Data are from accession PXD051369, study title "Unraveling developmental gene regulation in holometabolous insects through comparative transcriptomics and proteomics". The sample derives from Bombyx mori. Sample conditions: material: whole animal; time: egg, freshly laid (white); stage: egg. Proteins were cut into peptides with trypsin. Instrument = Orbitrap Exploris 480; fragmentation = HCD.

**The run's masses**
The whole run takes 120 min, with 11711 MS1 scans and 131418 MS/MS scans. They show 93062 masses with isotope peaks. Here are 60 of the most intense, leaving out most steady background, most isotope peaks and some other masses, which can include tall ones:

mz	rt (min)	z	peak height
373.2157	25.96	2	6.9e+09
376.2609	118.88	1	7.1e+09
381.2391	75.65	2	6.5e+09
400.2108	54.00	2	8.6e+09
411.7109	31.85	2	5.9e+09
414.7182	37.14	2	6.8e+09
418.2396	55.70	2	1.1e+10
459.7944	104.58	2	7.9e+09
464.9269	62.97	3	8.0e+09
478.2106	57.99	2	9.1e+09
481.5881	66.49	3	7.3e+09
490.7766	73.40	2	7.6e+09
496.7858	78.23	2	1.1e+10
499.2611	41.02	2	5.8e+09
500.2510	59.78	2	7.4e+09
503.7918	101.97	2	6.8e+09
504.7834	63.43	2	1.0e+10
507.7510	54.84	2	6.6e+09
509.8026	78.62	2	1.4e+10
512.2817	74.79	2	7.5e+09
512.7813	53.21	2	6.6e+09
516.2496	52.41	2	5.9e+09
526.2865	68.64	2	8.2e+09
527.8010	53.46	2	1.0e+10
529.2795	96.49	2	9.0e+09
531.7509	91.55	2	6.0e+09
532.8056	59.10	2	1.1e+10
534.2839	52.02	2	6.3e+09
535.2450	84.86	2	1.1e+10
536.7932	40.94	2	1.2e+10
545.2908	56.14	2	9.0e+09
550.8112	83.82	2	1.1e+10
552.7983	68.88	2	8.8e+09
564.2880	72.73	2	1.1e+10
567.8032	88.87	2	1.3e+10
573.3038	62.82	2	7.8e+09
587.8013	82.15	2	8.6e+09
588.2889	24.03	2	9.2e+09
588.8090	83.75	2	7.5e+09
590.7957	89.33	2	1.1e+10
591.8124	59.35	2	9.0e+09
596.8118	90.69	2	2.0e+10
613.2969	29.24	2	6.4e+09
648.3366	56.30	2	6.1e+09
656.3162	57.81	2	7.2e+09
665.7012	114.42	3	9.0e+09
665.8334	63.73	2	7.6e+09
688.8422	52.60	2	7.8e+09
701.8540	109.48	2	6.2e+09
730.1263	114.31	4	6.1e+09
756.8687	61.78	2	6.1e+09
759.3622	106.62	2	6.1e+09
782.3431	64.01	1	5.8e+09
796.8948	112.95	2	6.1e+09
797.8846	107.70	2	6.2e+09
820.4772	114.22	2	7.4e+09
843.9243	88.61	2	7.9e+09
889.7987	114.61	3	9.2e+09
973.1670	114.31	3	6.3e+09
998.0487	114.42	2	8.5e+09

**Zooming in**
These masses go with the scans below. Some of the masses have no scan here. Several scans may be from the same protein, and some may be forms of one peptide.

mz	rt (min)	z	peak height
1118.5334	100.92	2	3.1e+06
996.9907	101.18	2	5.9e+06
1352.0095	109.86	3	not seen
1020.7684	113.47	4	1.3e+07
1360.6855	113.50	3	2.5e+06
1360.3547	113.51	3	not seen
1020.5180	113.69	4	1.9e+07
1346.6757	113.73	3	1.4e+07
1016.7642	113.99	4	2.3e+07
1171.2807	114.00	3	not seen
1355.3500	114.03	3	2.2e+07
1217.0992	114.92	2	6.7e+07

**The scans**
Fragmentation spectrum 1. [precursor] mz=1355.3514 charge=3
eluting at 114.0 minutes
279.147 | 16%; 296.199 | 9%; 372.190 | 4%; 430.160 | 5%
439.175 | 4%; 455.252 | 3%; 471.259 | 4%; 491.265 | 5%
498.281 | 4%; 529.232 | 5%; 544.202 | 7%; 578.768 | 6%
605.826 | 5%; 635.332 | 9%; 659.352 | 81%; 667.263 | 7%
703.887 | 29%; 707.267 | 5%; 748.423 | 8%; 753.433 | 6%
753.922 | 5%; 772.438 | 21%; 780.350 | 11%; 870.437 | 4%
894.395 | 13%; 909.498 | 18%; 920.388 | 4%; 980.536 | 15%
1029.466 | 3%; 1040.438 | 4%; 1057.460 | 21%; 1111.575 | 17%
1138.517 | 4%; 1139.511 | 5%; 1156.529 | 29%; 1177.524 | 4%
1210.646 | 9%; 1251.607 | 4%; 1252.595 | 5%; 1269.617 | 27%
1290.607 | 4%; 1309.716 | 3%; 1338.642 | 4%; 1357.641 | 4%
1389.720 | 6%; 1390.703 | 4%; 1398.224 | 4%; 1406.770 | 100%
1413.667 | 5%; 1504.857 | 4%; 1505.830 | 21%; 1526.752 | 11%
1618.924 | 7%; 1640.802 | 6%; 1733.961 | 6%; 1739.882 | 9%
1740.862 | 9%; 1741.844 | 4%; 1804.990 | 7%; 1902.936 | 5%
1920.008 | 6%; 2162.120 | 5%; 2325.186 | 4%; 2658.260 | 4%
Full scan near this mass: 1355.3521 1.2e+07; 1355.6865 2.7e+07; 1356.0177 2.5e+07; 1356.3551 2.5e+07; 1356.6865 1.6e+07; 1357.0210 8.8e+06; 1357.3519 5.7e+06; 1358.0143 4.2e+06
Peak annotations:
y14 1406.770
y7 659.352
y14(2+) 703.887
b9 1156.529
b10 1269.617
y15 1505.830
b8 1057.460
y8 772.438
y9 909.498
y11 1111.575
b2 279.147
y10 980.536
b7 894.395
b13 1526.752
b6 780.350
y12 1210.646
VPV internal 296.199
b15 1739.882
y16 1618.924
y18 1804.990
b5 667.263
y17 1733.961
y19 1920.008
b14 1640.802
b9(2+) 578.768
b9-17 1139.511
b10-17 1252.595
y12(2+) 605.826
b12 1413.667
b16 1902.936
y5 491.265
QDAD internal 430.160
b8(2+) 529.232
y21 2162.120
b11-18 1338.642
b3 439.175
PVVMA internal 498.281
y22 2325.186
b10-18 1251.607
b23 2658.260
b8-17 1040.438
b15(2+) 870.437
y27(2+) 1398.224
SGIN internal 372.190
b9-18 1138.517
a8 1029.466
y13 1309.716
y9(2+) 455.252
Sequence: [Acetyl]-HVC[Carbamidomethyl]NNLNYVISGINVYNQDADIVPVVMAHLPAGTSAR [about even, 55%]

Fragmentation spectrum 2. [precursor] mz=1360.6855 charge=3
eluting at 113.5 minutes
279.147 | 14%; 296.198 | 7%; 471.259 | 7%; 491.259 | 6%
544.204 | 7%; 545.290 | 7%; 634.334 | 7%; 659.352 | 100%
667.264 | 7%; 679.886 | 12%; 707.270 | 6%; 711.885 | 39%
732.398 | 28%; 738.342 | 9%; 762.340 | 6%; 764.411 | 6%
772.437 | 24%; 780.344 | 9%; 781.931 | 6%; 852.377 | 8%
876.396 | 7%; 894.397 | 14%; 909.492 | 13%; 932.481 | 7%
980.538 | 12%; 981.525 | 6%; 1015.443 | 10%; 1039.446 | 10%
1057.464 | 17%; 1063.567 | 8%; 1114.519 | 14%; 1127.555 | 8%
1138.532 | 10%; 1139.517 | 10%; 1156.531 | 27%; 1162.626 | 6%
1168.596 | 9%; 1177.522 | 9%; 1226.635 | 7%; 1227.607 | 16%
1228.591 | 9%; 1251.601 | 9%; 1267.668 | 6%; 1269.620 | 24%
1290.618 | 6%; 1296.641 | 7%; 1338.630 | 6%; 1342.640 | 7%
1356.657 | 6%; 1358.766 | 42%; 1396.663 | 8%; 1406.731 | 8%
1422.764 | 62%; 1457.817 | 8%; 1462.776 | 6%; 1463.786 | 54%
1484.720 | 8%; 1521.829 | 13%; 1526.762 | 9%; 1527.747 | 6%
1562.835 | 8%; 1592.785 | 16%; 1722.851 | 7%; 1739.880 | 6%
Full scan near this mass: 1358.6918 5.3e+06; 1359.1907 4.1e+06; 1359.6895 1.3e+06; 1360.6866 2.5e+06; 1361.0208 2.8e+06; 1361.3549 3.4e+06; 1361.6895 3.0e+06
Peak annotations:
y7 659.352
y14 1422.764
y14-64 1358.766
y14(2+) 711.885
b9 1156.531
y8 772.437
b10 1269.620
b8 1057.464
b2 279.147
b7 894.397
y15 1521.829
y9 909.492
y14-64(2+) 679.886
y10 980.538
b9-18 1138.532
b9-17 1139.517
b8-18 1039.446
b6 780.344
b10-18 1251.601
b13 1526.762
y11 1127.555
b12-17 1396.663
y11-64 1063.567
b5 667.264
y12 1226.635
b15-17 1722.851
b7-18 876.396
VPV internal 296.198
y5 491.259
b15 1739.880
b11 1356.657
y28(2+) 1462.776
b6-18 762.340
b11-18 1338.630
Sequence: [Acetyl]-HVC[Carbamidomethyl]NNLNYVISGINVYNQDADIVPVVM[Oxidation]AHLPAGTSAR [more likely than not, 75%]

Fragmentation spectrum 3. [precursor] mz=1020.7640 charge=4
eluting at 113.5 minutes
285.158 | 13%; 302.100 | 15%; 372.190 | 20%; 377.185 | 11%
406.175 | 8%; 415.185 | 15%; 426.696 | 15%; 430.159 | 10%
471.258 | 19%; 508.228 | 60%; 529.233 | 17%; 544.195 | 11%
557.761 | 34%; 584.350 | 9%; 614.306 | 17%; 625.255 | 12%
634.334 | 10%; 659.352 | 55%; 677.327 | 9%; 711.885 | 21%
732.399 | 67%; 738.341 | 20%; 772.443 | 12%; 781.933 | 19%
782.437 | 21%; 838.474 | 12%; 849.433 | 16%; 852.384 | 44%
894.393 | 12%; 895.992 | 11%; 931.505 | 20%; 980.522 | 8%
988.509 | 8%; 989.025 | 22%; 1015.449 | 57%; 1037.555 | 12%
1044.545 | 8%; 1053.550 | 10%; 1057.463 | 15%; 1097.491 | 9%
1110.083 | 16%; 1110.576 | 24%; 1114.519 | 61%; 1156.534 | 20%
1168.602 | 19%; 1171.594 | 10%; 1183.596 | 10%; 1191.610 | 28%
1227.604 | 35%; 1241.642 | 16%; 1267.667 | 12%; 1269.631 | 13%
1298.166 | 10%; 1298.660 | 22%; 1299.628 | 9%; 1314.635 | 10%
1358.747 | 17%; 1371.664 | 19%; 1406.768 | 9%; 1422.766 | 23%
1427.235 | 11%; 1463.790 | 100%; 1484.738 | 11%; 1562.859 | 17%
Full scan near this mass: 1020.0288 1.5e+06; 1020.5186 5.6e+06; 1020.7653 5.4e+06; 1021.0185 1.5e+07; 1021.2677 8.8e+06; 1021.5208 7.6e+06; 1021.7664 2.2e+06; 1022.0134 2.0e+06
Peak annotations: nothing assigned
Sequence: none found

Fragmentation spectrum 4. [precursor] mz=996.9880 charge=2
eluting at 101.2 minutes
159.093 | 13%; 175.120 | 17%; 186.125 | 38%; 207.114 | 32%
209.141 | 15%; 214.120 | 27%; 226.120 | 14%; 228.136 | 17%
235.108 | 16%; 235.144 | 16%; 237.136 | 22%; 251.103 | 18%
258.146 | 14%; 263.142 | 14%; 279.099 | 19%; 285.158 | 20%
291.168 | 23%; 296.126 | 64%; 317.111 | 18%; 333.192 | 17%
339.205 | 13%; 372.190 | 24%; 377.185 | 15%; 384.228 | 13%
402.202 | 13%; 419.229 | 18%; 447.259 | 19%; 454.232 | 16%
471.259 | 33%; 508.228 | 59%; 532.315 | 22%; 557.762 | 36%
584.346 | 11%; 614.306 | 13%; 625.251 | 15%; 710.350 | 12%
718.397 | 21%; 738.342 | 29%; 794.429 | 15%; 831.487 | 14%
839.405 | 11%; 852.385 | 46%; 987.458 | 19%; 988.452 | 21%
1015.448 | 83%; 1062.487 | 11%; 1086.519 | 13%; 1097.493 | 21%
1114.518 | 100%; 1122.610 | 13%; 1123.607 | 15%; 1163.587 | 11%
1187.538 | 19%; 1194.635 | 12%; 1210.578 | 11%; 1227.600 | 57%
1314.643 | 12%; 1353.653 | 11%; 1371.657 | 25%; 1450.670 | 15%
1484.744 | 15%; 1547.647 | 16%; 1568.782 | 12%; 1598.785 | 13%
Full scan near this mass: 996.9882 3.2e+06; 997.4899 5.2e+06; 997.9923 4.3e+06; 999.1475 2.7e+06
Peak annotations:
b9 1114.518
b8 1015.448
y2 296.126
b8(2+) 508.228
b10 1227.600
b7 852.385
NV-28 internal 186.125
b9(2+) 557.762
b6 738.342
NV internal 214.120
b12 1371.657
SGIN internal 372.190
b2 237.136
b9-17 1097.493
GIN internal 285.158
a8 987.458
y2-17 279.099
NL internal 228.136
YV-28 internal 235.144
y3-18 377.185
a2 209.141
b5 625.251
b13 1484.744
ISG internal 258.146
YV internal 263.142
a9 1086.519
b10(2+) 614.306
b14 1598.785
GINV internal 384.228
b11 1314.643
a6 710.350
b10-17 1210.578
b12-18 1353.653
Sequence: HVC[Carbamidomethyl]NNLNYVISGINVYN [almost certain, 99%]

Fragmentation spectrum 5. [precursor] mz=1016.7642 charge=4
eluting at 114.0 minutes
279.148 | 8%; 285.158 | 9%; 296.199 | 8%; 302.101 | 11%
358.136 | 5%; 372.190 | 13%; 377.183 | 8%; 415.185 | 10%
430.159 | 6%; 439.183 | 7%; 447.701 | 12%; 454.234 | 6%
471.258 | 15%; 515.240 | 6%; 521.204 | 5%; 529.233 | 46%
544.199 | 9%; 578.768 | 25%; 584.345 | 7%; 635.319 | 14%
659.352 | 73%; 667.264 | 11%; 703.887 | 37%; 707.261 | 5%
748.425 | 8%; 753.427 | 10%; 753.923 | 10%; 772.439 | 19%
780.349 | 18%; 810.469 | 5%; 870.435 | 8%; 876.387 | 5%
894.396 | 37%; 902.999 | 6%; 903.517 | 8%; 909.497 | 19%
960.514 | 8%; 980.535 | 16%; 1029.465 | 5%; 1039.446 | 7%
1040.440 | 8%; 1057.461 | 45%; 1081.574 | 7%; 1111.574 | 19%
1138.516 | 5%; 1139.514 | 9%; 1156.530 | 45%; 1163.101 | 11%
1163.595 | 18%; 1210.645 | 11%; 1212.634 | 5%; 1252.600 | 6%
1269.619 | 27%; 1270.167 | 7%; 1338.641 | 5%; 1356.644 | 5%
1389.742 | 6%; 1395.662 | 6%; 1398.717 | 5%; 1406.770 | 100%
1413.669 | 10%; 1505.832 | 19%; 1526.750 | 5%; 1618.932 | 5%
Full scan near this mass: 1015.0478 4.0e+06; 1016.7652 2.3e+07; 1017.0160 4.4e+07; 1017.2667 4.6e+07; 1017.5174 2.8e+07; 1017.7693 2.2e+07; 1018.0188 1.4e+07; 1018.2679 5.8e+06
Peak annotations:
y14 1406.770
y7 659.352
b8(2+) 529.233
b8 1057.461
b9 1156.530
y14(2+) 703.887
b7 894.396
b10 1269.619
b9(2+) 578.768
y9 909.497
y8 772.439
y11 1111.574
y15 1505.832
y22(2+) isotope 1163.595
b6 780.349
y10 980.535
b10(2+) 635.319
SGIN internal 372.190
b7(2+) 447.701
b5 667.264
y22(2+) 1163.101
y12 1210.645
DAD internal 302.101
y15(2+) isotope 753.923
b12 1413.669
y15(2+) 753.427
DADI internal 415.185
GIN internal 285.158
b9-17 1139.514
b2 279.148
NYV internal 377.183
b8-17 1040.440
VPV internal 296.199
b15(2+) 870.435
y19(2+) 960.514
y21(2+) 1081.574
b8-18 1039.446
b3 439.183
y14-17 1389.742
y18(2+) 902.999
b12-18 1395.662
QDAD internal 430.159
b10-17 1252.600
a8 1029.465
b13 1526.750
NQD internal 358.136
b9-18 1138.516
b7-18 876.387
b11 1356.644
y16 1618.932
b11-18 1338.641
YNQD internal 521.204
y23(2+) 1212.634
Sequence: [Acetyl]-HVC[Carbamidomethyl]NNLNYVISGINVYNQDADIVPVVMAHLPAGTSAR [less likely, 35%]

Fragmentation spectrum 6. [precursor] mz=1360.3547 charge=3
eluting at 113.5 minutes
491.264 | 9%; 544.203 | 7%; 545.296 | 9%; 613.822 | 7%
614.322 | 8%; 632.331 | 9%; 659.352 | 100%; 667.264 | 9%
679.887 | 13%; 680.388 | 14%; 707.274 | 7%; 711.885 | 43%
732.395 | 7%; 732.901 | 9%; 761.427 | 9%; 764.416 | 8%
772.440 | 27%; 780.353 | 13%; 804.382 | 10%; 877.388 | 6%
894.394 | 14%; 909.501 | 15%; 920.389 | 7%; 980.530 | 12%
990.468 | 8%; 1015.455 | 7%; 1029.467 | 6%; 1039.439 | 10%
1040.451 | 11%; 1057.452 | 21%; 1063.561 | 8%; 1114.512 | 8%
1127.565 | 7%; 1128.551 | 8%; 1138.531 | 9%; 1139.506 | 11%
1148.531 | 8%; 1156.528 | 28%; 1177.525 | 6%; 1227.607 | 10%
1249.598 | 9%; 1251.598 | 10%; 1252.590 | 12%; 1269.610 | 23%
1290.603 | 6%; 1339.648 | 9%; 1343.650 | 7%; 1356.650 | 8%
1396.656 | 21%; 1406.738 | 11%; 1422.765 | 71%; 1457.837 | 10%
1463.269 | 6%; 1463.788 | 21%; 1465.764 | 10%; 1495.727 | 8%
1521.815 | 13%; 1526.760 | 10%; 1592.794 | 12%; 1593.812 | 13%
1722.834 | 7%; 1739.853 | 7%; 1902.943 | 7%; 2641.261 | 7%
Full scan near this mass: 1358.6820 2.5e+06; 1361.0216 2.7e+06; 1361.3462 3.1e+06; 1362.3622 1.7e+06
Peak annotations:
y7 659.352
y8 772.440
y14 1463.788
y9 909.501
y10 980.530
b10 1227.607
y5 491.264
y14(2+) isotope 732.901
b9 1114.512
b8 1015.455
y14(2+) 732.395
Sequence: HVC[Carbamidomethyl]NNLNYVISGINVYNQDADIVPVVM[Carbamidomethyl]AHLPAGTSAR [about even, 40%]

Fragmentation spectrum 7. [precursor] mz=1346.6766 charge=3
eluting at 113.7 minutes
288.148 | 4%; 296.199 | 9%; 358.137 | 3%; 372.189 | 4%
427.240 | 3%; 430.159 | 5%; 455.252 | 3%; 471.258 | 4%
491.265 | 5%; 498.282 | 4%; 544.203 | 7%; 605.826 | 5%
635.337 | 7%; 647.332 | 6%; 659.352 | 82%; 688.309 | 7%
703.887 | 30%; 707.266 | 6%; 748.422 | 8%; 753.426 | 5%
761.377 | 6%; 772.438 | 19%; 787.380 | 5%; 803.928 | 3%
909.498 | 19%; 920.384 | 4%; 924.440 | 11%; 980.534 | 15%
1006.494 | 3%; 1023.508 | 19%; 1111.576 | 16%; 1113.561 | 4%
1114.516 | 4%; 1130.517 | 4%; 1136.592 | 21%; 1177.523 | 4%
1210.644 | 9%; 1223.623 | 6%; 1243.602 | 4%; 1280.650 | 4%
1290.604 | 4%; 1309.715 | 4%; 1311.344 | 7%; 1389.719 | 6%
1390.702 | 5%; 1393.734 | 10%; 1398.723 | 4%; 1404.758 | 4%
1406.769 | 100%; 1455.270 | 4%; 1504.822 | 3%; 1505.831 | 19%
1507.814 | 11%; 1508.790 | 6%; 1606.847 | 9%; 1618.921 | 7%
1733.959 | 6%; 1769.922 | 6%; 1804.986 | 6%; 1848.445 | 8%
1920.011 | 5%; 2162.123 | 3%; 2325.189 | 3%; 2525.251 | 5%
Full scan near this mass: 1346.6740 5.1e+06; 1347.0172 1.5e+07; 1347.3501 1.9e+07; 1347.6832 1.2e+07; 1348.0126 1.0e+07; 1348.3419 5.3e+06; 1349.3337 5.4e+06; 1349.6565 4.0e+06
Peak annotations:
y14 1406.769
y7 659.352
y14(2+) 703.887
y15 1505.831
y8 772.438
y9 909.498
y11 1111.576
y10 980.534
y12 1210.644
VPV internal 296.199
PVVMAH internal 635.337
y16 1618.921
y17 1733.959
y18 1804.986
y15(2+) 753.426
y5 491.265
y19 1920.011
QDAD internal 430.159
y12(2+) 605.826
b9 1130.517
PVVMA internal 498.282
y13 1309.715
b10 1243.602
SGIN internal 372.189
y9(2+) 455.252
y21 2162.123
y22 2325.189
NQD internal 358.137
PVVM internal 427.240
Sequence: H[Oxidation]VC[Carbamidomethyl]NNLNYVISGINVYNQDADIVPVVMAHLPAGTSAR [more likely than not, 65%]

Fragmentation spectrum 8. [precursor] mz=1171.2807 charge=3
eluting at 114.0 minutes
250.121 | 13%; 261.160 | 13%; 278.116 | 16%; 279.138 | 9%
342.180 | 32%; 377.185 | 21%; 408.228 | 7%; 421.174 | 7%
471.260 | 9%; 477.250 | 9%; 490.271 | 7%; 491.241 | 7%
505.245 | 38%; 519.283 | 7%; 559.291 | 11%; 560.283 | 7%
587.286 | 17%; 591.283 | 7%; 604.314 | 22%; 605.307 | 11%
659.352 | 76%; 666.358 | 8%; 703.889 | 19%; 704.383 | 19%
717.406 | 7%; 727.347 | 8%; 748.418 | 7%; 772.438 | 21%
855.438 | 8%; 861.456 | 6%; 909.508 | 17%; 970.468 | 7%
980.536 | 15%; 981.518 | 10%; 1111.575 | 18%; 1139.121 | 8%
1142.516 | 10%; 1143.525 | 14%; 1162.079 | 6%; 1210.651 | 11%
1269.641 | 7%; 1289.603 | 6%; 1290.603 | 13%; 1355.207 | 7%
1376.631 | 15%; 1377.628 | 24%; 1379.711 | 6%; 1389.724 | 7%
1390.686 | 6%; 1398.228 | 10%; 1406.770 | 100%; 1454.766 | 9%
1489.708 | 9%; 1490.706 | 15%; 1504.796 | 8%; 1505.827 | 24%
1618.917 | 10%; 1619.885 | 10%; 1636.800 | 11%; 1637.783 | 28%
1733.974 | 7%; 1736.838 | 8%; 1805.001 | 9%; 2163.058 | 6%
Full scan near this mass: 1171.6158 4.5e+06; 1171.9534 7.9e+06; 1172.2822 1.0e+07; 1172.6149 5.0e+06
Peak annotations:
y14 1406.770
y7 659.352
b4 505.245
b3 342.180
y15 1505.827
b5 604.314
NYV internal 377.185
y8 772.438
y14(2+) 703.889
y11 1111.575
y9 909.508
b5-17 587.286
NY internal 278.116
y10 980.536
NY-28 internal 250.121
y12 1210.651
y16 1618.917
y27(2+) 1398.228
y28(2+) 1454.766
a4 477.250
y18 1805.001
y17 1733.974
y14-17 1389.724
y24(2+) 1269.641
b6 717.406
LNYV internal 490.271
b8 861.456
Sequence: NLNYVISGINVYNQDADIVPVVMAHLPAGTSAR [almost certain, 99%]

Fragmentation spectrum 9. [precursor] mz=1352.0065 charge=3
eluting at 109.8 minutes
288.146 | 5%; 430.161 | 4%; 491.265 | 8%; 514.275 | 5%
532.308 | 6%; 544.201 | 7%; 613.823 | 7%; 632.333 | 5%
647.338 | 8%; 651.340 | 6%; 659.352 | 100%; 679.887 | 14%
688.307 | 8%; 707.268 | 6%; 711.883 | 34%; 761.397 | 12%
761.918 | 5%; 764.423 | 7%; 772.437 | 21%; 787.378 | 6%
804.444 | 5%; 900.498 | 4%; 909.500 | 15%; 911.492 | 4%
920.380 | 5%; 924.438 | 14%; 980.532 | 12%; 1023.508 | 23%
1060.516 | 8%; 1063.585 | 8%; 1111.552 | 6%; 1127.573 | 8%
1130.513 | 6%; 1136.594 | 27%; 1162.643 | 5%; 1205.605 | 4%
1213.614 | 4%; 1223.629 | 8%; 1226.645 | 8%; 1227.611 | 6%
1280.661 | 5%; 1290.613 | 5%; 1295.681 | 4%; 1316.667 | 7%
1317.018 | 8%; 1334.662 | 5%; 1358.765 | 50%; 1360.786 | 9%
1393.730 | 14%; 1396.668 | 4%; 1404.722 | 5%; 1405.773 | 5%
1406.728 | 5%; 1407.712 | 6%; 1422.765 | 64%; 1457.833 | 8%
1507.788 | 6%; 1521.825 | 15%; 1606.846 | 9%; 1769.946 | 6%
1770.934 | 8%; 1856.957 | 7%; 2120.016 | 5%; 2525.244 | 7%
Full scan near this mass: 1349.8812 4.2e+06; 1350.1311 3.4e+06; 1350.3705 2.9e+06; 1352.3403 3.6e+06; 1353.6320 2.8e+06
Peak annotations:
y7 659.352
y14 1422.765
y14-64 1358.765
y14(2+) 711.883
y8 772.437
y15 1521.825
y9 909.500
y14-64(2+) 679.887
y10 980.532
y12 1226.645
y11 1127.573
y5 491.265
y15-64 1457.833
y12(2+) 613.823
b9 1130.513
PVVM[Oxidation]A internal 514.275
y12-64 1162.643
QDAD internal 430.161
Sequence: H[Oxidation]VC[Carbamidomethyl]NNLNYVISGINVYNQDADIVPVVM[Oxidation]AHLPAGTSAR [less likely, 30%]

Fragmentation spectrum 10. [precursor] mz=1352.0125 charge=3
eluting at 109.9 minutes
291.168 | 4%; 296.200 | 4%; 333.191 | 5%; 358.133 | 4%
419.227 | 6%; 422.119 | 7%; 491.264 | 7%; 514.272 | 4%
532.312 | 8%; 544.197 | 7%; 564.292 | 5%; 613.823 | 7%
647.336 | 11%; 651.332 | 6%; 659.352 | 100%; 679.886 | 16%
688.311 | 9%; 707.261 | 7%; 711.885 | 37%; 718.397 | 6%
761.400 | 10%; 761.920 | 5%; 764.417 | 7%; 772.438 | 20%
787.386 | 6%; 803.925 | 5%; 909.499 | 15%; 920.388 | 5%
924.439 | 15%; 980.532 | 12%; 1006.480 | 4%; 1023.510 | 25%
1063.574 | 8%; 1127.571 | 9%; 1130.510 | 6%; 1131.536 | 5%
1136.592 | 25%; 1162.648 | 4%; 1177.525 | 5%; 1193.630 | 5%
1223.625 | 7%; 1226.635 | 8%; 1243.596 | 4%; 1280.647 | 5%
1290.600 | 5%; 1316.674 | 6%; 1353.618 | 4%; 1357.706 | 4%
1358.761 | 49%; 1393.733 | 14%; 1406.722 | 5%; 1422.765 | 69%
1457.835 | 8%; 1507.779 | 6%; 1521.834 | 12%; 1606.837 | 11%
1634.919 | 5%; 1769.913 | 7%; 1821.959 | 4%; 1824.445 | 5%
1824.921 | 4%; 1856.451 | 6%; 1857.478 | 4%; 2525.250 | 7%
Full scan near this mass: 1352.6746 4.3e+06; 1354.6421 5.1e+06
Peak annotations:
y7 659.352
y14 1422.765
y14-64 1358.761
y14(2+) 711.885
y8 772.438
y14-64(2+) 679.886
y9 909.499
y10 980.532
y15 1521.834
y11 1127.571
y11-64 1063.574
y15-64 1457.835
y12 1226.635
y5 491.264
y12(2+) 613.823
b9 1130.510
PVVM[Oxidation]AH internal 651.332
y11(2+) 564.292
y16 1634.919
y3 333.191
PVVM[Oxidation]A internal 514.272
b10 1243.596
y12-64 1162.648
VPV internal 296.200
Sequence: H[Oxidation]VC[Carbamidomethyl]NNLNYVISGINVYNQDADIVPVVM[Oxidation]AHLPAGTSAR [less likely, 35%]

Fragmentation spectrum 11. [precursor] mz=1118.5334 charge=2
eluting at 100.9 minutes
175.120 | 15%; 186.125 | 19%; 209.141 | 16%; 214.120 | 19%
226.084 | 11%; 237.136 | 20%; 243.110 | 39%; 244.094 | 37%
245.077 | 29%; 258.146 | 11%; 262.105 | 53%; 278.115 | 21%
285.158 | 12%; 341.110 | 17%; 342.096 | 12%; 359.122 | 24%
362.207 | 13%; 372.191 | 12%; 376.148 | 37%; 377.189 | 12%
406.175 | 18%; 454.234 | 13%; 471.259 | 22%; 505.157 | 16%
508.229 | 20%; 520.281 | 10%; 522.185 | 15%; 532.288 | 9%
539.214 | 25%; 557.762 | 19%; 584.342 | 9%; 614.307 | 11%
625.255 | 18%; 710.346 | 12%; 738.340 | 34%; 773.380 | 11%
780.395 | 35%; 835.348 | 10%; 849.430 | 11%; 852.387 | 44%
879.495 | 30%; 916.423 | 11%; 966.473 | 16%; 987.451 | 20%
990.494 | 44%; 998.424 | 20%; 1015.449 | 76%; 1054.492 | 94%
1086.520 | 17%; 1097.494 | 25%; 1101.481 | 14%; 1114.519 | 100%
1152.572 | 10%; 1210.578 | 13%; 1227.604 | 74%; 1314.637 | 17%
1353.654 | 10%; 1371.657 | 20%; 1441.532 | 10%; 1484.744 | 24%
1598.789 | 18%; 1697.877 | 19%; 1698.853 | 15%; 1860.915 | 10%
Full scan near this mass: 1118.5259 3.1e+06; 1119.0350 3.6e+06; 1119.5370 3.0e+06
Compared with scan 4, this peptide measures about 243.09 Da heavier. The peaks in common include that scan's b9, b9(2+), b10, b10(2+), b11, b12, b13 and b14. Moved by the same mass: that scan's y2 to 539.214 (y4 here).
Peak annotations:
b9 1114.519
b8 1015.449
b10 1227.604
y2 262.105
b7 852.387
NQ internal 243.110
y3 376.148
y2-18 244.094
b6 738.340
y2-17 245.077
y4 539.214
b9-17 1097.494
y3-17 359.122
b13 1484.744
NY internal 278.115
b2 237.136
a8 987.451
b12 1371.657
b8-17 998.424
b9(2+) 557.762
NV-28 internal 186.125
NV internal 214.120
YNQ internal 406.175
b5 625.255
b14 1598.789
b11 1314.637
a9 1086.520
a2 209.141
y4-17 522.185
b10-17 1210.578
GIN internal 285.158
SGIN internal 372.191
a6 710.346
ISG internal 258.146
b10(2+) 614.307
b15(2+) 849.430
b16 1860.915
b12-18 1353.654
Sequence: HVC[Carbamidomethyl]NNLNYVISGINVYNQD [almost certain, 99%]

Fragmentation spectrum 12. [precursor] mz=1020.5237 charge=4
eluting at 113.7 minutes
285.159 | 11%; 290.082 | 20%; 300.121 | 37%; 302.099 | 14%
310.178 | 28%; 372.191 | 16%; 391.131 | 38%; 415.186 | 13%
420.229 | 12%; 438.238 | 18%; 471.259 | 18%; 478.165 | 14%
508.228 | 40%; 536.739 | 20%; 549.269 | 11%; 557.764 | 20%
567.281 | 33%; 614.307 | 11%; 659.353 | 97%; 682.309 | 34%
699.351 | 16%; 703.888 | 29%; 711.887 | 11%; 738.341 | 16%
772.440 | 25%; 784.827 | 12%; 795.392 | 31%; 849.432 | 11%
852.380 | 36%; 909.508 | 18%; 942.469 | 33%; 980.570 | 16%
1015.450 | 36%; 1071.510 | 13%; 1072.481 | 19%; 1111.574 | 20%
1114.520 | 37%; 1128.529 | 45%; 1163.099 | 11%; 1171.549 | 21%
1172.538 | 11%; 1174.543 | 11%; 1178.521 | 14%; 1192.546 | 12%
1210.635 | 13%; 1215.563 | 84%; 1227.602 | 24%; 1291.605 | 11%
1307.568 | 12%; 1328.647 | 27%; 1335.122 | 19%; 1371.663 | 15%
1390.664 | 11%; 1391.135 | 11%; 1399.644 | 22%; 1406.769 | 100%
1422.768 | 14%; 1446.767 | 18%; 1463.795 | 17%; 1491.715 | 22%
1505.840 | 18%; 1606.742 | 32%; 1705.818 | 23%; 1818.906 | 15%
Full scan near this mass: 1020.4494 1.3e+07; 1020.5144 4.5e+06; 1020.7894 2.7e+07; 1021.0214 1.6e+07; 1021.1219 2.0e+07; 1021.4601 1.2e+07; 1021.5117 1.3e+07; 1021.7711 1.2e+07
Peak annotations: nothing assigned
Sequence: unassigned

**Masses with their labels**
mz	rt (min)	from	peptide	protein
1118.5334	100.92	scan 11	HVC[Carbamidomethyl]NNLNYVISGINVYNQD	Egg-specific protein (Q17219)
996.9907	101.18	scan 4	HVC[Carbamidomethyl]NNLNYVISGINVYN	Egg-specific protein (Q17219)
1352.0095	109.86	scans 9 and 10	H[Oxidation]VC[Carbamidomethyl]NNLNYVISGINVYNQDADIVPVVM[Oxidation]AHLPAGTSAR (only a guess)	Egg-specific protein (Q17219), if the peptide is right
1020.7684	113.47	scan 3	not assigned	-
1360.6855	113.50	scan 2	[Acetyl]-HVC[Carbamidomethyl]NNLNYVISGINVYNQDADIVPVVM[Oxidation]AHLPAGTSAR (uncertain)	Egg-specific protein (Q17219), if the peptide is right
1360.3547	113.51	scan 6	HVC[Carbamidomethyl]NNLNYVISGINVYNQDADIVPVVM[Carbamidomethyl]AHLPAGTSAR (only a guess)	Egg-specific protein (Q17219), if the peptide is right
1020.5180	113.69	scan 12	not assigned	-
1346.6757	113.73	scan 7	H[Oxidation]VC[Carbamidomethyl]NNLNYVISGINVYNQDADIVPVVMAHLPAGTSAR (uncertain)	Egg-specific protein (Q17219), if the peptide is right
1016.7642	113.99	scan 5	[Acetyl]-HVC[Carbamidomethyl]NNLNYVISGINVYNQDADIVPVVMAHLPAGTSAR (only a guess)	Egg-specific protein (Q17219), if the peptide is right
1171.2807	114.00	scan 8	NLNYVISGINVYNQDADIVPVVMAHLPAGTSAR	Egg-specific protein (Q17219)
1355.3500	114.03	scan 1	[Acetyl]-HVC[Carbamidomethyl]NNLNYVISGINVYNQDADIVPVVMAHLPAGTSAR (uncertain)	Egg-specific protein (Q17219), if the peptide is right
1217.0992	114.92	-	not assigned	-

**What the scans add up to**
- Scans 4, 8 and 11: 3 peptides of Egg-specific protein (693022, Q17219). These scans cover residues 413-449 of its 559 residues. Scans 1, 2, 5, 6, 7, 9 and 10 may belong here too.